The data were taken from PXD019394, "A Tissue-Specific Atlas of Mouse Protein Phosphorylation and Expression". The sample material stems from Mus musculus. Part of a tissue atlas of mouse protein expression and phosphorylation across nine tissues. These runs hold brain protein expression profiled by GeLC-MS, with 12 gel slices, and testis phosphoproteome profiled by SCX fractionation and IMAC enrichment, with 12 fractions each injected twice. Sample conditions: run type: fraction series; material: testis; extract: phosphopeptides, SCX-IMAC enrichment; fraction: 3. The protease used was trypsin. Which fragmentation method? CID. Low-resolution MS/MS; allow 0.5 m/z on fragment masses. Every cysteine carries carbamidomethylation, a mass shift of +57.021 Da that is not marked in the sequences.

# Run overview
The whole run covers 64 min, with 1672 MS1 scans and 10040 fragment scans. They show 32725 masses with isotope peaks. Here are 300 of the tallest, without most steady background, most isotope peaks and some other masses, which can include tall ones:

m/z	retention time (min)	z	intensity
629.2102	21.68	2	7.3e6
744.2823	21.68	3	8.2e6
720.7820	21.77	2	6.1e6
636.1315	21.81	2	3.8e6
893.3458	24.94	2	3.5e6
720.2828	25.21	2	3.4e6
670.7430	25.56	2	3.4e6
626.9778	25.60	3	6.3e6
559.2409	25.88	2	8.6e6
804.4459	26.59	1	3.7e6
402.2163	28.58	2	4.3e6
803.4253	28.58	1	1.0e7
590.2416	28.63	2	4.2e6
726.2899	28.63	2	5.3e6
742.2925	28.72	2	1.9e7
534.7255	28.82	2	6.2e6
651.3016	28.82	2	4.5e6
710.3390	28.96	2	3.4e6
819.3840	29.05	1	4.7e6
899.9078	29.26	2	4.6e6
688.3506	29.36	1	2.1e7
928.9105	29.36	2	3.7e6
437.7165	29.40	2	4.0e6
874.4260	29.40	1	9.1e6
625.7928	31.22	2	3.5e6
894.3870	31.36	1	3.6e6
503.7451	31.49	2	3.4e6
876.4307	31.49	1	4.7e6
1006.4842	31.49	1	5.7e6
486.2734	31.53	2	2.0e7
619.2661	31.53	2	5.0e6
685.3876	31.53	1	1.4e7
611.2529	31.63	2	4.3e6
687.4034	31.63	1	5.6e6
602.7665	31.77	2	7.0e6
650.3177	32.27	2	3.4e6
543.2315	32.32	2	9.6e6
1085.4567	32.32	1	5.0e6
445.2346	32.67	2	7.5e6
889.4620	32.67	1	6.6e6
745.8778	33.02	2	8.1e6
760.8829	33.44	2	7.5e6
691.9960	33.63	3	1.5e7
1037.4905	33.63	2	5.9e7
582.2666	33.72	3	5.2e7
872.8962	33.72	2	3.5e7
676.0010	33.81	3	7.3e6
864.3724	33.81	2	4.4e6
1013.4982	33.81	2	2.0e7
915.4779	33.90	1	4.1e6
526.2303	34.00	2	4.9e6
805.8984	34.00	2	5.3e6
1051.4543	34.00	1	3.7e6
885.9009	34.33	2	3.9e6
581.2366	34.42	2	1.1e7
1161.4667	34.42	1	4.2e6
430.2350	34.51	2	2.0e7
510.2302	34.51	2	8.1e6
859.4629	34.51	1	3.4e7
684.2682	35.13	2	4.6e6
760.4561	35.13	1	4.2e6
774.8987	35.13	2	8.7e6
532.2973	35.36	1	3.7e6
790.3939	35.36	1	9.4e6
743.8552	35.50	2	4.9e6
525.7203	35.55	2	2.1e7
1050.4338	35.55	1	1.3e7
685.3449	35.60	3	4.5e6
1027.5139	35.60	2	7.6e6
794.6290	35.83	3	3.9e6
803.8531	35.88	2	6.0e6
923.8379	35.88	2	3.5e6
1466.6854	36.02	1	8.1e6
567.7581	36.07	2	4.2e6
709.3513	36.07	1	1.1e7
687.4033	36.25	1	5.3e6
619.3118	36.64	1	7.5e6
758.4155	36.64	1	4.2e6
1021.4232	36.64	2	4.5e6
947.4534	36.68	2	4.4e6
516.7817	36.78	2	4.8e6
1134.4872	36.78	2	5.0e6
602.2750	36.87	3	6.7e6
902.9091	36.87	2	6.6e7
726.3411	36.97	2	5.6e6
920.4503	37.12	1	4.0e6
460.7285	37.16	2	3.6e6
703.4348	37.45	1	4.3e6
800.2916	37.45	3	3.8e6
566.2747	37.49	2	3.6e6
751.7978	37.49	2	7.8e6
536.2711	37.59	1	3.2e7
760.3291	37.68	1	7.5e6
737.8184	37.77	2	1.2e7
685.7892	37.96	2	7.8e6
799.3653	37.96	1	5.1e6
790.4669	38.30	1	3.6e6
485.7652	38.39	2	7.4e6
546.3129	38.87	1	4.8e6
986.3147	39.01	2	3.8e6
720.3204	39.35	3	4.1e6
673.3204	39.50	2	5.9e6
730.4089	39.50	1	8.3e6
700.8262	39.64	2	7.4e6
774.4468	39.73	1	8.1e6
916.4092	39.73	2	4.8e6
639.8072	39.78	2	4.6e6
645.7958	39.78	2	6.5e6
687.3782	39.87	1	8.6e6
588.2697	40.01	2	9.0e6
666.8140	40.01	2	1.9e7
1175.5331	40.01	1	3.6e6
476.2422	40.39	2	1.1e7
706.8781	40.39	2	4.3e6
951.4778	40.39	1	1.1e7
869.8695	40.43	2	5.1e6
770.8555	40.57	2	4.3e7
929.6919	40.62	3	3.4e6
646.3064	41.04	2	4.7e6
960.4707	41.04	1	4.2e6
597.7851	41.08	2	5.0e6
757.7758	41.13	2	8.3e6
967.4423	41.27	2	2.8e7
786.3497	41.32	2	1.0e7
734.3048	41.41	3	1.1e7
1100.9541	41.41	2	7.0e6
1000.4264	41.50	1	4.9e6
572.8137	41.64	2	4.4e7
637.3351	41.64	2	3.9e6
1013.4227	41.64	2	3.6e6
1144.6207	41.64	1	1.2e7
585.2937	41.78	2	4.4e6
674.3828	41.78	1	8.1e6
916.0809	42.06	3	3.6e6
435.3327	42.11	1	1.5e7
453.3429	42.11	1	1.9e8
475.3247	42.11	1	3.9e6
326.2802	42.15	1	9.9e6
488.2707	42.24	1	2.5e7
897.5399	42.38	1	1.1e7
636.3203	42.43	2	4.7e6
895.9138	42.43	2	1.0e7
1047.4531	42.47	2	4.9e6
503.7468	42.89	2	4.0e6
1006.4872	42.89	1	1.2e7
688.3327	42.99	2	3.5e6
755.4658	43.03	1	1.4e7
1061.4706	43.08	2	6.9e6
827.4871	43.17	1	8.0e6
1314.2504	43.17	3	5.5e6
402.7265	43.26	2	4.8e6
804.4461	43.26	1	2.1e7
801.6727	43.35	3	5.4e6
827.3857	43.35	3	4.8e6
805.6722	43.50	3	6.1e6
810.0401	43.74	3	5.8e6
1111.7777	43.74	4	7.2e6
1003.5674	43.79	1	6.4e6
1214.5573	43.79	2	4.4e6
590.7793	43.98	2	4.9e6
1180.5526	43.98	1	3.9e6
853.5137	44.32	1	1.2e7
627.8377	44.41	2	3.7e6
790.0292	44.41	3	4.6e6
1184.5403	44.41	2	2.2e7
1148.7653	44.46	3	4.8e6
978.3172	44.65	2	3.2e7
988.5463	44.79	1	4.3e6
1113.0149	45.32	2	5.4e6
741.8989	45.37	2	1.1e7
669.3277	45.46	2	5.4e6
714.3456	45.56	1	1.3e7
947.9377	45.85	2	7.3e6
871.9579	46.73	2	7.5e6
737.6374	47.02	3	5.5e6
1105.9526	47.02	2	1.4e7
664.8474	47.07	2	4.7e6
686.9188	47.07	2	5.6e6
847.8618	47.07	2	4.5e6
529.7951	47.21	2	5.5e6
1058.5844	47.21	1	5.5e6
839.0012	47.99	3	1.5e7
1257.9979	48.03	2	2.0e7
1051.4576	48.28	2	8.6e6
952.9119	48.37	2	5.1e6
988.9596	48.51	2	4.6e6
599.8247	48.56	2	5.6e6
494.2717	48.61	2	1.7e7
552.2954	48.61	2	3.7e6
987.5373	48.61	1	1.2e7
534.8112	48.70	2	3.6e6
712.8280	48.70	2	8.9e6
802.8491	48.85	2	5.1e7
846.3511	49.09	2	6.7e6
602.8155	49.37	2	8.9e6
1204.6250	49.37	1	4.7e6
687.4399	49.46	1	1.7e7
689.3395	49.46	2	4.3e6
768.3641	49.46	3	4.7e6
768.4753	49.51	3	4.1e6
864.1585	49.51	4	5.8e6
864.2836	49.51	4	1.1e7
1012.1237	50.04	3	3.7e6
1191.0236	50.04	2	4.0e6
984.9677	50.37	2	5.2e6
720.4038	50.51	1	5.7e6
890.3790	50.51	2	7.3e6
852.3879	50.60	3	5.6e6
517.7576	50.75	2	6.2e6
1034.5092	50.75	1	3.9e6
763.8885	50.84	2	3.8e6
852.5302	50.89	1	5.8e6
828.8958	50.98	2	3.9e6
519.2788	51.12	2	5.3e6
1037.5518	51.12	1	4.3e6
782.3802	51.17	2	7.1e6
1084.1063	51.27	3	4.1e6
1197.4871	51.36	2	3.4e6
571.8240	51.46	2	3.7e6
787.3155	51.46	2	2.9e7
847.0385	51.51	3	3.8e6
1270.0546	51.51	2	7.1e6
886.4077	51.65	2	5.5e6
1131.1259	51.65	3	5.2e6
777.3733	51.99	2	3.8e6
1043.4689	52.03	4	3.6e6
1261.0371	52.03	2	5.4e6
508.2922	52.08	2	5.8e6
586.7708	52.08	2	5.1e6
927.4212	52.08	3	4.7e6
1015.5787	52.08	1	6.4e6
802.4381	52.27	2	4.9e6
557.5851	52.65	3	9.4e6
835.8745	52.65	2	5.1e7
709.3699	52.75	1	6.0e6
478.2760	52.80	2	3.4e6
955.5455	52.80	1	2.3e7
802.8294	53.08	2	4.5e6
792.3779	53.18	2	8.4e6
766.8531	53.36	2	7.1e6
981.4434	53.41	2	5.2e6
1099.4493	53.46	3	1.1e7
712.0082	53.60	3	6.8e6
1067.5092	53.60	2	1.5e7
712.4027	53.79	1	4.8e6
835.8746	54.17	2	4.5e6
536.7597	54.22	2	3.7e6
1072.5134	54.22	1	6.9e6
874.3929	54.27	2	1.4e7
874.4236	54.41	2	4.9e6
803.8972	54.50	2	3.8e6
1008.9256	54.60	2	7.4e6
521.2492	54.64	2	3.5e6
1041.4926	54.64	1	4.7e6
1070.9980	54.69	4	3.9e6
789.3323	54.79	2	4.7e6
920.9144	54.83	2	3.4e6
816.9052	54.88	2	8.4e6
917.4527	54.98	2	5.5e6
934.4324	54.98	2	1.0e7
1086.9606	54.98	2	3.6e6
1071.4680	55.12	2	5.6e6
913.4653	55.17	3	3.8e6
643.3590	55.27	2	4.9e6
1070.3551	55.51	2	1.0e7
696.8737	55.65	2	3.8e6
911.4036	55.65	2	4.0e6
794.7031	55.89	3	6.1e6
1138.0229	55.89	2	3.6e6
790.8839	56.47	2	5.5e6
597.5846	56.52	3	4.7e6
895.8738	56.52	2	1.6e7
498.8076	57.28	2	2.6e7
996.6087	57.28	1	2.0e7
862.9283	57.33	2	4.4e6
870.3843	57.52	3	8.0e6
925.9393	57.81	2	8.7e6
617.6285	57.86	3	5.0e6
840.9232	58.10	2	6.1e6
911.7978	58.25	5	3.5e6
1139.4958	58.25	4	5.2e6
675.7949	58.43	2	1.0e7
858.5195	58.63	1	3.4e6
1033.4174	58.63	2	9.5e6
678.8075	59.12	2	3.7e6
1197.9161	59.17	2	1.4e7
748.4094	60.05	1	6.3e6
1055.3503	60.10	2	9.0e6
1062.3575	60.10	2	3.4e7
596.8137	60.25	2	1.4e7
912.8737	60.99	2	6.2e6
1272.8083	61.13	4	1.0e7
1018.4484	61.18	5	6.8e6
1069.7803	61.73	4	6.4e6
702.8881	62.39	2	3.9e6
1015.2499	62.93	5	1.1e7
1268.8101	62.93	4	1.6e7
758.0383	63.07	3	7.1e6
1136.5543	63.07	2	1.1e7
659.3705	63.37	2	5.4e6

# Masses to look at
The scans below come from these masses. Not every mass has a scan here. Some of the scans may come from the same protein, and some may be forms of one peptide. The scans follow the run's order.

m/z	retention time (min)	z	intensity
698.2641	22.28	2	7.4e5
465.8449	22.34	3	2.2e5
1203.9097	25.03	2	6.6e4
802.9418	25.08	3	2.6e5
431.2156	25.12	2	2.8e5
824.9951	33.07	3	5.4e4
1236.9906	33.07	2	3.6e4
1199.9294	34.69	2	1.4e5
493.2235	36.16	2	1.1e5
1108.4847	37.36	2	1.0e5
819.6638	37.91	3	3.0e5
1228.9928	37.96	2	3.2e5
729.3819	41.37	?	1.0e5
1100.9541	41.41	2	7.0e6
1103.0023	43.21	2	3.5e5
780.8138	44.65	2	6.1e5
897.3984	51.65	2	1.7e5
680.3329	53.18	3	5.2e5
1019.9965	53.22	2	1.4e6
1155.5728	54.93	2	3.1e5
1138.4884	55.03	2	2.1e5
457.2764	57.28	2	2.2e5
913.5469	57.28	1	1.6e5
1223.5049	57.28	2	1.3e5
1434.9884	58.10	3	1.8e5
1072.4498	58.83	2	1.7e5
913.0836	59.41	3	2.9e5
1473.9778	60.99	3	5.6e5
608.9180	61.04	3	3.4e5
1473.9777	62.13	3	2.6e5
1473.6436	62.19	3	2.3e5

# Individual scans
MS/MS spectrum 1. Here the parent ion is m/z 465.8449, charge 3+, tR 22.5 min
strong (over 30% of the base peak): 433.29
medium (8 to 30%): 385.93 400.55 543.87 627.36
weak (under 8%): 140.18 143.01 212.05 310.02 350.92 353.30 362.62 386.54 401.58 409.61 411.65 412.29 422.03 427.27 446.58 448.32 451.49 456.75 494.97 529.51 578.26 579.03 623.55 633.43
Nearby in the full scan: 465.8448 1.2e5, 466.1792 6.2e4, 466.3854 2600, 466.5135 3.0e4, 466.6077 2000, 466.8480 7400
Explained peaks: 411.65 is y6 2+, 543.87 is y8 2+ +PS(+79.97), 310.02 is b3 +AAS(+79.97), 400.55 is b7 2+, 362.62 is y6-H3PO4 2+, 446.58 is y7-H3PO4 2+, 578.26 is y9-H3PO4 2+, 385.93 is y9-H3PO4 3+, 627.36 is y9 2+ or y5-H3PO4, 433.29 is p-H3PO4 3+
Ranking:
* AAS(+79.97)PS(+79.97)PQS(+79.97)VRR [medium]
Source protein: Serine/arginine repetitive matrix protein 1 (Srrm1, Q52KI8), if the peptide is right

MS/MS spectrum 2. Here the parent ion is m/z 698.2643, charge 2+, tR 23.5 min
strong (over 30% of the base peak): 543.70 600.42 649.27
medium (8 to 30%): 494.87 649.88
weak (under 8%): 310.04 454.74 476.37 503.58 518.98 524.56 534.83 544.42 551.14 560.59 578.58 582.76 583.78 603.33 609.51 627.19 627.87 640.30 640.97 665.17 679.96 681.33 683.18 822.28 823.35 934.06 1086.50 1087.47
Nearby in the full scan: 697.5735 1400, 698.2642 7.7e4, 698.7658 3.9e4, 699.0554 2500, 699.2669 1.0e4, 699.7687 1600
Explained peaks: 822.28 is y6, 1086.50 is y8 +PS(+79.97), 543.70 is y8 2+, 310.04 is b3 +AAS(+79.97), 494.87 is y8-H3PO4 2+, 649.27 is p-H3PO4 2+, 823.35 is y6 isotope, 1087.47 is y8 isotope
Ranking:
* AAS(+79.97)PS(+79.97)PQS(+79.97)VRR [low]
Source protein: Serine/arginine repetitive matrix protein 1 (Srrm1, Q52KI8), if the peptide is right

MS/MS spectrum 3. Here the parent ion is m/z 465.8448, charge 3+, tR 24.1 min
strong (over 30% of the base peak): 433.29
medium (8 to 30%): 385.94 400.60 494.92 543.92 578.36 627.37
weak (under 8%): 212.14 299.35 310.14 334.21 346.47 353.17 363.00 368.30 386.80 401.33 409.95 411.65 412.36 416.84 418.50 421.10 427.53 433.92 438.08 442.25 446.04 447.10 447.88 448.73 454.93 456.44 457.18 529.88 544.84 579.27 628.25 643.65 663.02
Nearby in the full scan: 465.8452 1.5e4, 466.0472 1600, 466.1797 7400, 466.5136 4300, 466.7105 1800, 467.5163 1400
Explained peaks: 411.65 is y6 2+, 543.92 is y8 2+ +PS(+79.97), 310.14 is b3 +AAS(+79.97), 400.60 is b7 2+, 578.36 is y9-H3PO4 2+, 385.94 is y9-H3PO4 3+, 494.92 is y8-H3PO4 2+ or y7 2+, 627.37 is y9 2+ or y5-H3PO4, 433.29 is p-H3PO4 3+
Ranking:
* AAS(+79.97)PS(+79.97)PQS(+79.97)VRR [high]
Source protein: Serine/arginine repetitive matrix protein 1 (Srrm1, Q52KI8)

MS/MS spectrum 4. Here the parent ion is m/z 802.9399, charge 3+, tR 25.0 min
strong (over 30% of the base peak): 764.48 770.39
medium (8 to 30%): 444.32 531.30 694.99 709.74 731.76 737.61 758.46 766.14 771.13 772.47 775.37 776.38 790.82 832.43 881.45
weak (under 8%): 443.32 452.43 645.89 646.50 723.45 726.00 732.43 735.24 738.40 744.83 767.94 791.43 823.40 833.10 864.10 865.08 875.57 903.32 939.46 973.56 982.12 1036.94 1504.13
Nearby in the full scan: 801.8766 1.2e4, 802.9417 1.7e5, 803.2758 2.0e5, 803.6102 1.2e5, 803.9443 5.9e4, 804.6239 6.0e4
Explained peaks: 444.32 is y4, 531.30 is y5 +S, 646.50 is y6 +D, 775.37 is y7 +E, 772.47 is y14 2+, 864.10 is b7, 881.45 is b15 2+, 758.46 is y7-NH3, 694.99 is y13-H3PO4 2+, 723.45 is y14-H3PO4 2+, 766.14 is b7-H3PO4, 823.40 is b8-H3PO4, 767.94 is b14-H3PO4 2+, 832.43 is b15-H3PO4 2+, 770.39 is p-H3PO4 3+, 776.38 is y7 isotope
Ranking:
* RQSS(+79.97)S(+79.97)SAGDS(+79.97)DGEQEDSPATR [very low]
* RQS(+79.97)S(+79.97)SSAGDS(+79.97)DGEQEDSPATR [very low]
* RQS(+79.97)SS(+79.97)SAGDS(+79.97)DGEQEDSPATR [very low]
* RQSS(+79.97)SS(+79.97)AGDS(+79.97)DGEQEDSPATR [very low]
The fragments leave the site open.
Source protein: N-alpha-acetyltransferase 38, NatC auxiliary subunit (Naa38, Q9D2U5), if the peptide is right

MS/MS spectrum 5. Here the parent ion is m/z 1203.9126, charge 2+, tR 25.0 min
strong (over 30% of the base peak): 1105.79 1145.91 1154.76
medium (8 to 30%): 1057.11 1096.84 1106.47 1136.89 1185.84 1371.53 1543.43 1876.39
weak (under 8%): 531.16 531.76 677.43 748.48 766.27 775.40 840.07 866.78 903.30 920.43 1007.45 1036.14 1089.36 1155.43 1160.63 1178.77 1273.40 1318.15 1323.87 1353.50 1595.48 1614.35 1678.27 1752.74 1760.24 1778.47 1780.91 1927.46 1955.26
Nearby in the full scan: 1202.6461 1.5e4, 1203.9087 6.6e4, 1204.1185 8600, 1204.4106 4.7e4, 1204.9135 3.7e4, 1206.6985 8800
Explained peaks: 531.16 is y5, 775.40 is y7 +ED, 903.30 is y8 +Q, 1089.36 is y10 +GE, 1371.53 is y12 +S(+79.97)D, 1543.43 is y14 +GD, 1036.14 is b9, 1318.15 is b11 +S(+79.97)D, 1876.39 is b16, 1273.40 is y12-H3PO4, 1353.50 is y12-H2O, 766.27 is b7-H3PO4, 1614.35 is b14-H2O, 1778.47 is b16-H3PO4, 1154.76 is p-H3PO4 2+
Ranking:
* RQS(+79.97)S(+79.97)SSAGDS(+79.97)DGEQEDSPATR [very low]
* RQS(+79.97)SS(+79.97)SAGDS(+79.97)DGEQEDSPATR [very low]
* RQSS(+79.97)S(+79.97)SAGDS(+79.97)DGEQEDSPATR [very low]
* RQS(+79.97)SSS(+79.97)AGDS(+79.97)DGEQEDSPATR [very low]
The fragments leave the site open.
Source protein: N-alpha-acetyltransferase 38, NatC auxiliary subunit (Naa38, Q9D2U5), if the peptide is right

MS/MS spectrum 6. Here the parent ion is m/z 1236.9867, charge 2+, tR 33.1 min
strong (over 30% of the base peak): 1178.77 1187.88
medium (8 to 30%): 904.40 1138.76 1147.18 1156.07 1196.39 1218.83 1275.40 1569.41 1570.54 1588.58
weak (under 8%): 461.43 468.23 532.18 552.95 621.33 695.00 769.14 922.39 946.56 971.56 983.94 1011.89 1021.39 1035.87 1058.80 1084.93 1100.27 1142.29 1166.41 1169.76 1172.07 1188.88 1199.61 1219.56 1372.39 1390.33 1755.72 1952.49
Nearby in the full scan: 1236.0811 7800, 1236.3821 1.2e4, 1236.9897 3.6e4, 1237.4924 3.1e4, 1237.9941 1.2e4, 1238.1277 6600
Explained peaks: 621.33 is y5, 904.40 is y8 +PGE, 1147.18 is y11 +GGE, 1275.40 is y12 +K, 1390.33 is y13 +D, 1588.58 is y15 +PT, 1755.72 is y16 +S(+79.97), 971.56 is y18 2+ +GE, 1084.93 is y20 2+ +NL, 1142.29 is y21 2+ +D, 532.18 is b4, 1569.41 is b14, 1372.39 is y13-H2O, 922.39 is y18-H3PO4 2+, 1035.87 is y20-H3PO4 2+, 1100.27 is b10-H3PO4, 1187.88 is p-H3PO4 2+, 1570.54 is b14 isotope
Ranking:
* (+42.01)-M(+15.99)DNLGES(+79.97)PTDKGGEPGESEETR [fairly high]
Source protein: Transcription initiation factor TFIID subunit 11 (Taf11, Q99JX1)

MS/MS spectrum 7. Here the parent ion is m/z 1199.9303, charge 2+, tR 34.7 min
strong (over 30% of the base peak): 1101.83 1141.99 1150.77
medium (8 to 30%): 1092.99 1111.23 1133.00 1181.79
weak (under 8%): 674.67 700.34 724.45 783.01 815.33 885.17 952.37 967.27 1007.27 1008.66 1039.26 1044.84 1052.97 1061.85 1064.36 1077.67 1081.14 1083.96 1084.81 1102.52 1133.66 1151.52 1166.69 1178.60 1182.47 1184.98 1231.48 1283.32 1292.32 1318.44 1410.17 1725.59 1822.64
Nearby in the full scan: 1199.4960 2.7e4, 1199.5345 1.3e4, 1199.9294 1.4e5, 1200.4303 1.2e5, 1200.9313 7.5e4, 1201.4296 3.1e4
Explained peaks: 1151.52 is y9, 815.33 is b7, 1725.59 is b14, 1133.66 is y9-H2O, 1231.48 is b10-NH3, 1150.77 is p-H3PO4 2+
Ranking:
* NIGYES(+79.97)AS(+79.97)VS(+79.97)STCEPCKNR [very low]
* NIGYES(+79.97)AS(+79.97)VSS(+79.97)TCEPCKNR [very low]
* NIGYES(+79.97)ASVS(+79.97)S(+79.97)TCEPCKNR [very low]
* NIGY(+79.97)ESAS(+79.97)VS(+79.97)STCEPCKNR [very low]
The fragments leave the site open.
Source protein: Pericentriolar material 1 protein (Pcm1, Q9R0L6), if the peptide is right

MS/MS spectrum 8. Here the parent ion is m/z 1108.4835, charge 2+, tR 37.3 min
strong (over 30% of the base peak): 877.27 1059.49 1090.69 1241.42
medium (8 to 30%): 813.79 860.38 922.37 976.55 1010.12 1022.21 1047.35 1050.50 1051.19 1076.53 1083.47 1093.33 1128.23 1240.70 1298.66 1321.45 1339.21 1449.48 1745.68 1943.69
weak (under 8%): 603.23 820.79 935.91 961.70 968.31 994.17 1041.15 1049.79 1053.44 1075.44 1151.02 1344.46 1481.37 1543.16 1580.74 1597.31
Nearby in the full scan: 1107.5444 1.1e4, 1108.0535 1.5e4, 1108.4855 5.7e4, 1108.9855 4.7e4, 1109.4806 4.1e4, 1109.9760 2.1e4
Explained peaks: 877.27 is y9, 976.55 is y10 +V, 1047.35 is y11 +A, 1449.48 is y15, 1745.68 is y17 +S(+79.97)E, 1339.21 is b12, 1597.31 is b15 +GSN, 860.38 is y9-NH3, 1344.46 is y14-H2O, 1022.21 is b9-H2O, 1241.42 is b12-H3PO4, 1321.45 is b12-H2O, 1298.66 is b13-H3PO4, 1059.49 is p-H3PO4 2+
Ranking:
* LLEDS(+79.97)ESGEEAVGSNGSSLQK [low]
* LLEDSES(+79.97)GEEAVGSNGSSLQK [very low]
The fragments leave the site open.
Source protein: Pre-mRNA-splicing factor ATP-dependent RNA helicase DHX16 (Dhx16, Q921Y1)

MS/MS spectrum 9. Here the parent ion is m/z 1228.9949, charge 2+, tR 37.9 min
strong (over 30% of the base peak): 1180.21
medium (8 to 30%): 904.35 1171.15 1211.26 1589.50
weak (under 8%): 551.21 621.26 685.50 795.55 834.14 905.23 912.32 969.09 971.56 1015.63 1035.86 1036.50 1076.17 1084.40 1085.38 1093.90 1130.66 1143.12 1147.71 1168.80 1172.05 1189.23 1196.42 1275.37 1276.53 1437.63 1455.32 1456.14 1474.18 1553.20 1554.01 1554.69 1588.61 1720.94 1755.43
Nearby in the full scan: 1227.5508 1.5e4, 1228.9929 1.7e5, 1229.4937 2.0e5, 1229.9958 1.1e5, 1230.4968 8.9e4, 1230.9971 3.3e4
Compared with scan 6, the neutral mass is about 15.98 Da lighter. The peaks in common include that scan's y5, y8, y12, y15 and y18 2+.
Explained peaks: 621.26 is y5, 904.35 is y8 +PGE, 1275.37 is y12, 1588.61 is y15 +PTD, 971.56 is y18 2+ +GES(+79.97), 1035.86 is y20-H3PO4 2+, 1084.40 is b10-H3PO4, 1455.32 is b14-H3PO4, 1180.21 is p-H3PO4 2+, 905.23 is y8 isotope, 1276.53 is y12 isotope, 1456.14 is b14-H3PO4 isotope
Ranking:
* (+42.01)-MDNLGES(+79.97)PTDKGGEPGESEETR [fairly high]
* (+42.01)-MDNLGESPT(+79.97)DKGGEPGESEETR [very low]
The fragments leave the site open.
Source protein: Transcription initiation factor TFIID subunit 11 (Taf11, Q99JX1)

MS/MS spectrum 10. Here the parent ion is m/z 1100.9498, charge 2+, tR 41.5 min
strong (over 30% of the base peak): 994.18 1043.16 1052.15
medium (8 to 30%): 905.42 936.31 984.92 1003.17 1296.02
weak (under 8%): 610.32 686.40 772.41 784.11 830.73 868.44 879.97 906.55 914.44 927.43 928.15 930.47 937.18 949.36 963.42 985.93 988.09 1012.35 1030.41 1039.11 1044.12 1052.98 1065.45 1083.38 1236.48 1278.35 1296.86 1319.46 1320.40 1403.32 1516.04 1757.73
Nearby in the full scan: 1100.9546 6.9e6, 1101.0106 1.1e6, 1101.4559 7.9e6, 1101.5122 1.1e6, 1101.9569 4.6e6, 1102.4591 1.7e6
Explained peaks: 610.32 is y5, 1236.48 is y11, 1757.73 is y15, 1065.45 is y18 2+ +CPD, 686.40 is y7-H3PO4, 936.31 is y17-H3PO4 2+, 1319.46 is b12-H3PO4, 1052.15 is p-H3PO4 2+, 1320.40 is b12-H3PO4 isotope
Ranking:
* ACPDLQLS(+79.97)ATS(+79.97)ISSGPT(+79.97)KK [very low]
* ACPDLQLS(+79.97)AT(+79.97)SISSGPT(+79.97)KK [very low]
* ACPDLQLS(+79.97)ATS(+79.97)ISS(+79.97)GPTKK [very low]
* ACPDLQLS(+79.97)ATS(+79.97)IS(+79.97)SGPTKK [very low]
The fragments leave the site open.
Source protein: Pericentriolar material 1 protein (Pcm1, Q9R0L6), if the peptide is right

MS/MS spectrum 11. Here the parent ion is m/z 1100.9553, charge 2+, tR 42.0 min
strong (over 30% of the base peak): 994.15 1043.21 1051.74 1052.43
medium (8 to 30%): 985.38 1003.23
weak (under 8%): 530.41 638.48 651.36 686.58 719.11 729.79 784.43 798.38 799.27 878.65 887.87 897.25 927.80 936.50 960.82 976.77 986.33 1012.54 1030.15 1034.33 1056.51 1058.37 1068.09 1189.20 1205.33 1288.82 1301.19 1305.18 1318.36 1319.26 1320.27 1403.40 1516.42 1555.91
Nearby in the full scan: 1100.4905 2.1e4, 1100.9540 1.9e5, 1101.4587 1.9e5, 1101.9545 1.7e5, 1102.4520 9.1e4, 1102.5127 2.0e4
Explained peaks: 530.41 is y5, 784.43 is y7 +SS(+79.97), 897.25 is y8 +I, 1403.40 is y12, 985.38 is y17 2+, 798.38 is b7, 686.58 is y7-H3PO4, 887.87 is y16-H3PO4 2+, 936.50 is y17-H3PO4 2+, 1052.43 is p-H3PO4 2+
Ranking:
* ACPDLQLS(+79.97)ATS(+79.97)ISS(+79.97)GPTKK [very low]
* ACPDLQLS(+79.97)ATS(+79.97)IS(+79.97)SGPTKK [very low]
* ACPDLQLS(+79.97)AT(+79.97)SISS(+79.97)GPTKK [very low]
* ACPDLQLS(+79.97)AT(+79.97)SIS(+79.97)SGPTKK [very low]
The fragments leave the site open.
Source protein: Pericentriolar material 1 protein (Pcm1, Q9R0L6), if the peptide is right

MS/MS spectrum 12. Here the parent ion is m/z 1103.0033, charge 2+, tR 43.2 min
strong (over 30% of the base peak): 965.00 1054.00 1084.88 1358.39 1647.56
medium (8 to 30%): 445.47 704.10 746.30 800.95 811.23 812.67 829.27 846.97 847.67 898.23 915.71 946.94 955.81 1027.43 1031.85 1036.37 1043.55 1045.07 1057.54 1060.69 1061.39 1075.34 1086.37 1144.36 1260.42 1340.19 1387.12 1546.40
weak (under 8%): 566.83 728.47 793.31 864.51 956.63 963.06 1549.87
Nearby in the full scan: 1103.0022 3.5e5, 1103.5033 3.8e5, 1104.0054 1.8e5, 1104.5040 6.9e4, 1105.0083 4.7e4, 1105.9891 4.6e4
Explained peaks: 704.10 is y6, 946.94 is y8 +EN, 1061.39 is y9 +N, 1358.39 is y12 +PTV, 1546.40 is y14 +ST, 1647.56 is y15 +T, 965.00 is y18 2+ +PAI, 746.30 is b7, 1144.36 is b11, 963.06 is y9-H3PO4, 1260.42 is y12-H3PO4, 955.81 is y18-H2O 2+, 728.47 is b7-H2O, 829.27 is b8-H2O, 1027.43 is b10-H2O, 1054.00 is p-H3PO4 2+
Ranking:
* YLPAITSTPTVNENDS(+79.97)STSK [very low]
* YLPAITSTPTVNENDSSTS(+79.97)K [very low]
* YLPAITSTPTVNENDSS(+79.97)TSK [very low]
* YLPAITSTPTVNENDSST(+79.97)SK [very low]
The fragments leave the site open.
Source protein: Pericentriolar material 1 protein (Pcm1, Q9R0L6)

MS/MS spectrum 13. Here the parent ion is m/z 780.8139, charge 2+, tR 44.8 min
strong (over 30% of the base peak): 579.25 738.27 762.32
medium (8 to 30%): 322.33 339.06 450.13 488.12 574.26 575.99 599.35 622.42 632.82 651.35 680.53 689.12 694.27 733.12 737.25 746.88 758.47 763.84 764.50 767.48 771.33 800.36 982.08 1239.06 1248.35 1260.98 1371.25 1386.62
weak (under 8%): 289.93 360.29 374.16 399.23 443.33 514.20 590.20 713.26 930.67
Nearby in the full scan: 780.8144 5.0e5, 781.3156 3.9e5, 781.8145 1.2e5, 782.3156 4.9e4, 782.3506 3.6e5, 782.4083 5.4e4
Explained peaks: 450.13 is y3 +QFR, 579.25 is y4 +E, 694.27 is y5 +D, 1248.35 is y9, 982.08 is b9, 1386.62 is b12 +EQF, 651.35 is y10-H2O 2+, 762.32 is b7-H2O
Ranking:
* (+42.01)-AGAACCFSDEQFR [medium]
Source protein: Phosphatidylcholine transfer protein (Pctp, P53808), if the peptide is right

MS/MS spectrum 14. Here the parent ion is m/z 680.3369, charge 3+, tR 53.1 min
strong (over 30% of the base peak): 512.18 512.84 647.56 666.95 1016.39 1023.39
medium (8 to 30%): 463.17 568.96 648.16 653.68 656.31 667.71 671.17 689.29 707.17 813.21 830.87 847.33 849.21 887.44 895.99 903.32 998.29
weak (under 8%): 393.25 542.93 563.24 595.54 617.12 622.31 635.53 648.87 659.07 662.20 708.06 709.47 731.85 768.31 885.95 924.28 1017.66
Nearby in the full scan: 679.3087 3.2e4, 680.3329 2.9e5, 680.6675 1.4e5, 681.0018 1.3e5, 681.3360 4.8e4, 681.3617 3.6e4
Explained peaks: 813.21 is y6, 1023.39 is y8 +PL, 512.18 is y8 2+, 568.96 is y9 2+ +I, 666.95 is y11 2+ +PV, 895.99 is y15 2+, 707.17 is b6, 903.32 is b8 +PV, 1016.39 is b9 +I, 847.33 is y15-H3PO4 2+, 689.29 is b6-H2O, 463.17 is a4 or y8-H3PO4 2+, 647.56 is p-H3PO4 3+, 708.06 is b6 isotope
Ranking:
* TFEISEPVIPLS(+79.97)QSQQR [low]
* TFEISEPVIPLSQS(+79.97)QQR [low]
The fragments leave the site open.
Source protein: Non-structural maintenance of chromosomes element 4 (Nsmce4a, G3XA30)

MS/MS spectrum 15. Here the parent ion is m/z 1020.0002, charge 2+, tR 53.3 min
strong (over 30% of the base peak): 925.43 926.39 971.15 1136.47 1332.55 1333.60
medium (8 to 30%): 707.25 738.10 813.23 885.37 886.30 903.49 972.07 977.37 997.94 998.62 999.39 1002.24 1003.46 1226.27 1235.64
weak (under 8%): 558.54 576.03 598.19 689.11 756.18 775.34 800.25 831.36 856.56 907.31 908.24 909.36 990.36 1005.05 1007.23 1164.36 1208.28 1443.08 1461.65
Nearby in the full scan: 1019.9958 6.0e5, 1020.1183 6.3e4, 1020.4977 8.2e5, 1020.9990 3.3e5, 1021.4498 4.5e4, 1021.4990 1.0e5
Explained peaks: 598.19 is y4, 813.23 is y6 +SQ, 926.39 is y7 +L, 1136.47 is y9 +IP, 1235.64 is y10 +V, 1332.55 is y11 +P, 1461.65 is y12 +E, 775.34 is y13 2+ +S, 831.36 is y14 2+ +I, 707.25 is b6, 903.49 is b8 +PV, 925.43 is y8-H3PO4, 689.11 is b6-H2O, 885.37 is b8-H2O, 971.15 is p-H3PO4 2+, 886.30 is b8-H2O isotope, 1333.60 is y11 isotope
Ranking:
* TFEISEPVIPLSQS(+79.97)QQR [medium]
* TFEISEPVIPLS(+79.97)QSQQR [very low]
The fragments leave the site open.
Source protein: Non-structural maintenance of chromosomes element 4 (Nsmce4a, G3XA30)

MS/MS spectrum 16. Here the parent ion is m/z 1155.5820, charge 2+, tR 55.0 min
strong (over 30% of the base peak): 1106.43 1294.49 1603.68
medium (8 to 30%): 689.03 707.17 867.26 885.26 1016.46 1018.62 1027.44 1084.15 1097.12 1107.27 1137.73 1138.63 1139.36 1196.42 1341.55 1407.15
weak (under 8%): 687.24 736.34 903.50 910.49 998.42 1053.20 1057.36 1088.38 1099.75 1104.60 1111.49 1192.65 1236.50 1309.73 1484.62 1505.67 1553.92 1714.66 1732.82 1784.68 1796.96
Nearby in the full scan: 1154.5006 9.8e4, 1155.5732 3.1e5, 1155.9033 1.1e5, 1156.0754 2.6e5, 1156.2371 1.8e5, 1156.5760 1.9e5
Explained peaks: 1294.49 is y11, 1603.68 is y14 +PVI, 1732.82 is y15 +E, 867.26 is y15 2+, 910.49 is y16 2+ +S, 707.17 is b6, 903.50 is b8 +PV, 1016.46 is b9 +I, 1784.68 is b16, 1027.44 is b18 2+ +RL, 1196.42 is y11-H3PO4, 1309.73 is y12-H3PO4, 1505.67 is y14-H3PO4, 1714.66 is y15-H2O, 885.26 is b8-H2O, 998.42 is b9-H2O, 1018.62 is b18-H2O 2+, 1106.43 is p-H3PO4 2+
Ranking:
* TFEISEPVIPLSQSQQRLS(+79.97)A [low]
* TFEISEPVIPLSQS(+79.97)QQRLSA [very low]
* TFEISEPVIPLS(+79.97)QSQQRLSA [very low]
The fragments leave the site open.
Source protein: Non-structural maintenance of chromosomes element 4 (Nsmce4a, G3XA30)

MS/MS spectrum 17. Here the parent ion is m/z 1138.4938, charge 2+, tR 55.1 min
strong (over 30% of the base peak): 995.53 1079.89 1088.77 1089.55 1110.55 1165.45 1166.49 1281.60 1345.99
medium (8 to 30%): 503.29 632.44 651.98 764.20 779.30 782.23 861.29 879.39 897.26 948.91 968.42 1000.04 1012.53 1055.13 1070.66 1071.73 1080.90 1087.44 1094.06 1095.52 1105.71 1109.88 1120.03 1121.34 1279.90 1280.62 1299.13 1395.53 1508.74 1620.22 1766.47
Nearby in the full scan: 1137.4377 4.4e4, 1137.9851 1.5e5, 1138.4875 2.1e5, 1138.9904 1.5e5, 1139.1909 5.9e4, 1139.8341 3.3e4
Explained peaks: 503.29 is y4, 779.30 is y6 +YL, 1165.45 is y10, 1280.62 is y11 +D, 1395.53 is y12 +D, 1508.74 is y13 +L, 995.53 is b8, 1110.55 is b9 +D, 782.23 is b7-H3PO4, 1012.53 is b9-H3PO4, 1088.77 is p-H3PO4 2+, 1166.49 is y10 isotope
Ranking:
* ELDLS(+79.97)ELDDPDSSYLQEAR at M+1 [fairly high]
Source protein: Death domain-associated protein 6 (Daxx, O35613)

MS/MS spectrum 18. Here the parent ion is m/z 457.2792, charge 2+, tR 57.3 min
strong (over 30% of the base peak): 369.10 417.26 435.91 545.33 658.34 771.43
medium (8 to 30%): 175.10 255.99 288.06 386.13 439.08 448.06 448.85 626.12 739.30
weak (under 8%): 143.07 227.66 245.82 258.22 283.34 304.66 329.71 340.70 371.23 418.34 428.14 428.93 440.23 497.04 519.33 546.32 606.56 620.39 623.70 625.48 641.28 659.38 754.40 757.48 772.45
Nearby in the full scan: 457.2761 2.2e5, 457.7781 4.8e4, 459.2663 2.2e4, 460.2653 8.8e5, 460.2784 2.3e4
Explained peaks: 175.10 is y1 +R, 288.06 is y2 +L, 417.26 is y3 +E, 545.33 is y4 +Q, 658.34 is y5 +L, 329.71 is y5 2+, 771.43 is y6 +I, 386.13 is y6 2+, 143.07 is b1 +(+43.01)-V, 255.99 is b2 +I, 369.10 is b3 +L, 497.04 is b4 +Q, 626.12 is b5 +E, 739.30 is b6 +L, 641.28 is y5-NH3, 754.40 is y6-NH3, 448.06 is p-H2O 2+, 418.34 is y3 isotope, 546.32 is y4 isotope, 659.38 is y5 isotope, 772.45 is y6 isotope
Ranking:
* (+43.01)-VILQELR [fairly high]
Source protein: Ubiquitin-conjugating enzyme E2 variant 1 (Ube2v1, Q9CZY3) (or a close relative)

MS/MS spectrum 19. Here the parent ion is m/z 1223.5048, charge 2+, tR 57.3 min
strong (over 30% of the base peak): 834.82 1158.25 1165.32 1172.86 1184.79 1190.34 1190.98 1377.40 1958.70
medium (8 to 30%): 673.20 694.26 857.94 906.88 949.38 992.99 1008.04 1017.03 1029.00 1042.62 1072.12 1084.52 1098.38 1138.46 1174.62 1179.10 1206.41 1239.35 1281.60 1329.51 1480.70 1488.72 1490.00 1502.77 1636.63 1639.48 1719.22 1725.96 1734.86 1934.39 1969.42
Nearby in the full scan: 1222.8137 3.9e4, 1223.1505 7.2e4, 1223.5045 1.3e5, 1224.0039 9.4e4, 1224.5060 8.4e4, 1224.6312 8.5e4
Explained peaks: 694.26 is y5, 1165.32 is y9, 1958.70 is y16, 1281.60 is b11, 1639.48 is b14 +DNE, 857.94 is y14-H2O 2+, 1084.52 is b10-H3PO4, 1174.62 is p-H3PO4 2+
Ranking:
* CVIDPEDSS(+79.97)VVDNELWSDMR [low]
* CVIDPEDS(+79.97)SVVDNELWSDMR [very low]
The fragments leave the site open.
Source protein: Pericentriolar material 1 protein (Pcm1, Q9R0L6)

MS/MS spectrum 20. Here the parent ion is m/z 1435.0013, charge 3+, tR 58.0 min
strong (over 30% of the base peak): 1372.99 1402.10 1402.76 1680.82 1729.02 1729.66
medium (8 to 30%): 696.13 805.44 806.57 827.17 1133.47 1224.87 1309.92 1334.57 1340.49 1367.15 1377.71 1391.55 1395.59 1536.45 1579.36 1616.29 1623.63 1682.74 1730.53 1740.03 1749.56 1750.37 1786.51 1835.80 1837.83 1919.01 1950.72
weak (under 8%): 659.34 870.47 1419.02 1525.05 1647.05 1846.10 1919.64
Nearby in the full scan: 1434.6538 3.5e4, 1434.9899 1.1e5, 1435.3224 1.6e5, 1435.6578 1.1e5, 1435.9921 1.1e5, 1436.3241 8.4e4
Explained peaks: 805.44 is y6, 1334.57 is y11, 1835.80 is y15, 1950.72 is y16 +D, 1377.71 is y23 2+, 1616.29 is y27 2+, 1680.82 is y28 2+ +E, 1729.66 is y29 2+ +P, 1340.49 is y34 3+, 1372.99 is y35 3+ +P, 1749.56 is b31 2+, 1919.01 is b34 2+ +PLE, 1525.05 is b27-NH3 2+, 1402.10 is p-H3PO4 3+, 806.57 is y6 isotope
Ranking:
* SVPTFTVIPEGPRS(+79.97)PS(+79.97)PLMVVDNEEEPM(+15.99)EGVPLEQYR at M+1 [medium]
* SVPTFTVIPEGPRS(+79.97)PS(+79.97)PLMVVDN(+0.98)EEEPM(+15.99)EGVPLEQYR [very low]
The 1 Da shift has two readings: isotope or deamidation.
Source protein: INO80 complex subunit B (Ino80b, Q99PT3)

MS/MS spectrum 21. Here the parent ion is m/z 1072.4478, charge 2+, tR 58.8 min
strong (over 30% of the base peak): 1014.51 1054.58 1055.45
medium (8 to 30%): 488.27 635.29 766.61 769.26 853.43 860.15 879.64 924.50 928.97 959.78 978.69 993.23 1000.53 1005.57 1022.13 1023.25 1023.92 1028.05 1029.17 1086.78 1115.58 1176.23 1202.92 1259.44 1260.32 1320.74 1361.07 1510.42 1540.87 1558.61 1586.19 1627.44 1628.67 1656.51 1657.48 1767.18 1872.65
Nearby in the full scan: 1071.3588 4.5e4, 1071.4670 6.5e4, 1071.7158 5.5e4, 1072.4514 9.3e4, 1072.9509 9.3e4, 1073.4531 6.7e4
Explained peaks: 488.27 is y4, 635.29 is y5 +F, 766.61 is y6 +M, 853.43 is y7 +S, 1000.53 is y8 +F, 1115.58 is y9 +D, 1259.44 is y11 +GS, 928.97 is y16 2+, 1656.51 is b15, 1558.61 is b15-H3PO4, 1628.67 is a15, 1029.17 is y18 2+ or b10, 1023.92 is p-H3PO4 2+, 1260.32 is y11 isotope
Ranking:
* SAEIS(+79.97)SETGSDFSMFEALR [low]
* SAEISS(+79.97)ETGSDFSMFEALR [low]
* SAEISSET(+79.97)GSDFSMFEALR [very low]
The fragments leave the site open.
Source protein: Pericentriolar material 1 protein (Pcm1, Q9R0L6)

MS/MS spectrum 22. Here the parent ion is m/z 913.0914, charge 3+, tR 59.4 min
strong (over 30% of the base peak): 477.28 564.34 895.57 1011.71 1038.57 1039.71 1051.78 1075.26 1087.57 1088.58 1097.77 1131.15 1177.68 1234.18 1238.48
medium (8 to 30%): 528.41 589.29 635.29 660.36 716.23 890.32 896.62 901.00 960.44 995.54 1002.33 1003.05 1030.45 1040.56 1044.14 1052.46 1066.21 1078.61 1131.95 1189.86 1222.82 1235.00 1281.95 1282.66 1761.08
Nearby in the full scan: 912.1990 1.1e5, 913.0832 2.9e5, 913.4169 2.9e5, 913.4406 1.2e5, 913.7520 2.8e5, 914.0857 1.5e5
Explained peaks: 477.28 is y4, 564.34 is y5 +S, 635.29 is y6 +A, 1011.71 is y17 2+, 1097.77 is y19 2+ +TA, 1234.18 is y22 2+ +SSV, 716.23 is b8, 995.54 is b18 2+, 1051.78 is b19 2+ +I, 1087.57 is b20 2+ +A, 1131.15 is b21 2+ +S, 1238.48 is b23 2+ +SQ, 1281.95 is b24 2+ +S, 890.32 is b17-H3PO4 2+, 1038.57 is b20-H3PO4 2+, 1078.61 is b20-H2O 2+, 1189.86 is b23-H3PO4 2+, 1003.05 is b19-H3PO4 2+ or y17-NH3 2+
Ranking:
* AAQSSVTAS(+79.97)PQTEEFFDLIASSQSR [medium]
* AAQSSVTASPQT(+79.97)EEFFDLIASSQSR [very low]
The fragments leave the site open.
Source protein: G-protein-signaling modulator 1 (Gpsm1, Q6IR34)

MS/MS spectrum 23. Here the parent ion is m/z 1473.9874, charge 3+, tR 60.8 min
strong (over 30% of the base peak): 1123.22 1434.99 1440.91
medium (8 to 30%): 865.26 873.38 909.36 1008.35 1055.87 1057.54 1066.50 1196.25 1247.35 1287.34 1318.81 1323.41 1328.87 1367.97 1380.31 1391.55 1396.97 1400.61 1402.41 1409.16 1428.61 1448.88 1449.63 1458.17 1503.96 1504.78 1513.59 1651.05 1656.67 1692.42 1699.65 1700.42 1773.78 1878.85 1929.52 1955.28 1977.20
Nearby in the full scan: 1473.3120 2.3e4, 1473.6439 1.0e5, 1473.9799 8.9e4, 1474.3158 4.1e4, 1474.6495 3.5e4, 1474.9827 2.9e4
Explained peaks: 865.26 is y7, 1123.22 is y9 +EE, 1380.31 is y11 +EQ, 1066.50 is y18 2+, 1458.17 is y26 2+, 1656.67 is y30 2+, 1977.20 is y36 2+, 1318.81 is y36 3+, 873.38 is b8, 909.36 is y16-H3PO4 2+, 1400.61 is y25-H2O 2+, 1513.59 is y27-H2O 2+, 1409.16 is y26-H3PO4 2+ or y25 2+, 1699.65 is b16 or y31 2+, 1440.91 is p-H3PO4 3+
Ranking:
* TSEFPTPLFSGPLEPVACGSVISEGS(+79.97)PLTEQEESS(+79.97)PSHDR at M+2 [very low]
* TSEFPTPLFSGPLEPVACGSVISEGS(+79.97)PLTEQ(+0.98)EESS(+79.97)PSHDR at M+1 [very low]
* TSEFPTPLFSGPLEPVACGSVISEGS(+79.97)PLTEQEESSPS(+79.97)HDR at M+2 [very low]
* TSEFPTPLFSGPLEPVACGSVISEGS(+79.97)PLTEQEES(+79.97)SPSHDR at M+2 [very low]
Source protein: SRSF protein kinase 2 (Srpk2, O54781), if the peptide is right

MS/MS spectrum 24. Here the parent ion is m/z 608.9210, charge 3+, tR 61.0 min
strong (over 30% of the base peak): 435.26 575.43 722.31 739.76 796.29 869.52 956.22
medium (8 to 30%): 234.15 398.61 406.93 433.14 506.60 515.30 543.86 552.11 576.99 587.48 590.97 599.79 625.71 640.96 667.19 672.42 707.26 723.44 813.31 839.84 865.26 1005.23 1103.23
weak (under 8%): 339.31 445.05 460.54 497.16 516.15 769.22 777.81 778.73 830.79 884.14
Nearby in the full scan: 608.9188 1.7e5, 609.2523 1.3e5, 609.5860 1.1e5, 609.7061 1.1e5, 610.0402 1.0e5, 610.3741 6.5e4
Explained peaks: 234.15 is y2 +SK, 575.43 is y5 +DLL, 722.31 is y6 +F, 869.52 is y7 +F, 435.26 is y7 2+, 515.30 is y8 2+ +C, 667.19 is b6, 398.61 is b7 2+ +E, 956.22 is b8 +C, 1103.23 is b9 +F, 552.11 is b9 2+, 625.71 is b10 2+ +F, 739.76 is b12 2+ +DL, 839.84 is b14 2+ +LS, 830.79 is b14-H2O 2+, 796.29 is b13 2+ or b7, 723.44 is y6 isotope
Ranking:
* APSS(+79.97)DEECFFDLLSK [low]
* APS(+79.97)SDEECFFDLLSK [low]
The fragments leave the site open.
Source protein: G-protein-signaling modulator 1 (Gpsm1, Q6IR34)

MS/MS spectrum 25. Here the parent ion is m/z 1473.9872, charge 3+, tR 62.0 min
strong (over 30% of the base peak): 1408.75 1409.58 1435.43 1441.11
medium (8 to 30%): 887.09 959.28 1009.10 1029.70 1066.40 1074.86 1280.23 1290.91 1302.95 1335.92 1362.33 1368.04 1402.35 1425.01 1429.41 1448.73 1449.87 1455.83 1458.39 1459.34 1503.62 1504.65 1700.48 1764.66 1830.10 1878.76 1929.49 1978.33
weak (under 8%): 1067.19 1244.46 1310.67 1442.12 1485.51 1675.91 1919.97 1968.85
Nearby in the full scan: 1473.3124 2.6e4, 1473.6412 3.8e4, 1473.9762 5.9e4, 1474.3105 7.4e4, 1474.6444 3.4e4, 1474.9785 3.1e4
Explained peaks: no assignments
Ranking: no confident match

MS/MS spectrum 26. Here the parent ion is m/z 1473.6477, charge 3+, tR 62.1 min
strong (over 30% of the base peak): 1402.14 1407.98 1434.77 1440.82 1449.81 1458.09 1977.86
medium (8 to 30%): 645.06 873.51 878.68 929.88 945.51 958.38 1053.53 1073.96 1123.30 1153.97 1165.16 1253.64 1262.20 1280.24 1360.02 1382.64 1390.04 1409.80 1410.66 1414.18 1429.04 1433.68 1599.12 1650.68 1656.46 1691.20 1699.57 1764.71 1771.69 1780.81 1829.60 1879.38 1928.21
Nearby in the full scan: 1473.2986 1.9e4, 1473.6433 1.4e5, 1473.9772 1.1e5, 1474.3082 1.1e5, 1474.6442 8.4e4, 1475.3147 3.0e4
Explained peaks: 1123.30 is y9, 929.88 is y15 2+, 958.38 is y16 2+ +G, 1360.02 is y24 2+, 1409.80 is y25 2+ +V, 1458.09 is y26 2+ +P, 1656.46 is y30 2+, 1977.86 is y36 2+, 1410.66 is y38 3+ +EF, 873.51 is b8, 1073.96 is y19-H3PO4 2+, 1650.68 is y31-H3PO4 2+, 1780.81 is y33-H3PO4 2+, 1599.12 is b31-H3PO4 2+, 1771.69 is b34-H3PO4 2+, 1699.57 is y31 2+ or b16, 1764.71 is y32-NH3 2+ or y32-H2O 2+, 1829.60 is y34-H3PO4 2+ or y33 2+, 1440.82 is p-H3PO4 3+
Ranking:
* TSEFPTPLFSGPLEPVACGSVISEGS(+79.97)PLTEQEESS(+79.97)PSHDR at M+1 [very low]
* TSEFPTPLFSGPLEPVACGSVISEGSPLTEQEES(+79.97)S(+79.97)PSHDR at M+1 [very low]
* TSEFPTPLFSGPLEPVACGSVISEGSPLTEQEESS(+79.97)PS(+79.97)HDR at M+1 [very low]
* TSEFPTPLFSGPLEPVACGSVISEGS(+79.97)PLTEQEESSPS(+79.97)HDR at M+1 [very low]
The fragments leave the site open.
Source protein: SRSF protein kinase 2 (Srpk2, O54781), if the peptide is right

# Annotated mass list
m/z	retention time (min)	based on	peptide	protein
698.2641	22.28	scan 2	AAS(+79.97)PS(+79.97)PQS(+79.97)VRR (uncertain)	Srrm1, if the peptide is right
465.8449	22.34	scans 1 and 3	AAS(+79.97)PS(+79.97)PQS(+79.97)VRR	Srrm1
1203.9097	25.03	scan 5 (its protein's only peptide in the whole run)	RQS(+79.97)S(+79.97)SSAGDS(+79.97)DGEQEDSPATR (only a guess)	Naa38, if the peptide is right (rests on one peptide)
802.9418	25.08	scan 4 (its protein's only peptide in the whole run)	RQSS(+79.97)S(+79.97)SAGDS(+79.97)DGEQEDSPATR (only a guess)	Naa38, if the peptide is right (rests on one peptide)
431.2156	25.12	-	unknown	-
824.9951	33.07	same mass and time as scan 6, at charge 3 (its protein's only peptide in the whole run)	(+42.01)-M(+15.99)DNLGES(+79.97)PTDKGGEPGESEETR	Taf11 (rests on one peptide)
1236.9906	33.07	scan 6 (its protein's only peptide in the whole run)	(+42.01)-M(+15.99)DNLGES(+79.97)PTDKGGEPGESEETR	Taf11 (rests on one peptide)
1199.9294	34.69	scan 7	NIGYES(+79.97)AS(+79.97)VS(+79.97)STCEPCKNR (only a guess)	Pcm1, if the peptide is right
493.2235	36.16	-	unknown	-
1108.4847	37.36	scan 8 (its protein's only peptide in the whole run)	LLEDS(+79.97)ESGEEAVGSNGSSLQK (site uncertain)	Dhx16 (rests on one peptide)
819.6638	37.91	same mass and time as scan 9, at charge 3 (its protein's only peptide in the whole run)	(+42.01)-MDNLGES(+79.97)PTDKGGEPGESEETR (site uncertain)	Taf11 (rests on one peptide)
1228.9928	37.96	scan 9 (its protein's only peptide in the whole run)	(+42.01)-MDNLGES(+79.97)PTDKGGEPGESEETR (site uncertain)	Taf11 (rests on one peptide)
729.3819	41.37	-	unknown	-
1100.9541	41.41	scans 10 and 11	ACPDLQLS(+79.97)ATS(+79.97)ISSGPT(+79.97)KK (only a guess)	Pcm1, if the peptide is right
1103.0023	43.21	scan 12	YLPAITSTPTVNENDS(+79.97)STSK (site uncertain)	Pcm1
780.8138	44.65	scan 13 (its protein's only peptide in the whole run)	(+42.01)-AGAACCFSDEQFR (uncertain)	Pctp, if the peptide is right (rests on one peptide)
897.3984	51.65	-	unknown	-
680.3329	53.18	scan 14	TFEISEPVIPLS(+79.97)QSQQR (site uncertain)	Nsmce4a
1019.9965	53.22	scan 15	TFEISEPVIPLSQS(+79.97)QQR (site uncertain)	Nsmce4a
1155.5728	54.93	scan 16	TFEISEPVIPLSQSQQRLS(+79.97)A (site uncertain)	Nsmce4a
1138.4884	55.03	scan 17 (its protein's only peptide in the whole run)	ELDLS(+79.97)ELDDPDSSYLQEAR at M+1	Daxx (rests on one peptide)
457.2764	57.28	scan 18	(+43.01)-VILQELR	Ube2v1 (or a close relative)
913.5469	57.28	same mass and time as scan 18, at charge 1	(+43.01)-VILQELR	Ube2v1 (or a close relative)
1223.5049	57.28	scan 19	CVIDPEDSS(+79.97)VVDNELWSDMR (site uncertain)	Pcm1
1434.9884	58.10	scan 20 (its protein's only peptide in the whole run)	SVPTFTVIPEGPRS(+79.97)PS(+79.97)PLMVVDNEEEPM(+15.99)EGVPLEQYR at M+1 (uncertain)	Ino80b (rests on one peptide)
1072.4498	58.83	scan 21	SAEIS(+79.97)SETGSDFSMFEALR (site uncertain)	Pcm1
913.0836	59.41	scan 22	AAQSSVTAS(+79.97)PQTEEFFDLIASSQSR (site uncertain)	Gpsm1
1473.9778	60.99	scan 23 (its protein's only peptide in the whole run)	TSEFPTPLFSGPLEPVACGSVISEGS(+79.97)PLTEQEESS(+79.97)PSHDR at M+2 (only a guess)	Srpk2, if the peptide is right (rests on one peptide)
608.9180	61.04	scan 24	APSS(+79.97)DEECFFDLLSK (site uncertain)	Gpsm1
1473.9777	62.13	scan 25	unknown	-
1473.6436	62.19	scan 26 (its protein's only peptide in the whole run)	TSEFPTPLFSGPLEPVACGSVISEGS(+79.97)PLTEQEESS(+79.97)PSHDR at M+1 (only a guess)	Srpk2, if the peptide is right (rests on one peptide)

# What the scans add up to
- Scans 12, 19 and 21: 3 peptides of Pericentriolar material 1 protein (Pcm1, Q9R0L6). These scans cover residues 786-825 and 1361-1379 of its 2025 residues. Scans 7, 10 and 11 may belong here too.
- Scans 14, 15 and 16: 2 peptides of Non-structural maintenance of chromosomes element 4 (Nsmce4a, G3XA30). These scans cover residues 362-381 of its 381 residues.
- Scans 22 and 24: 2 peptides of G-protein-signaling modulator 1 (Gpsm1, Q6IR34). These scans cover residues 488-502 and 535-559 of its 673 residues.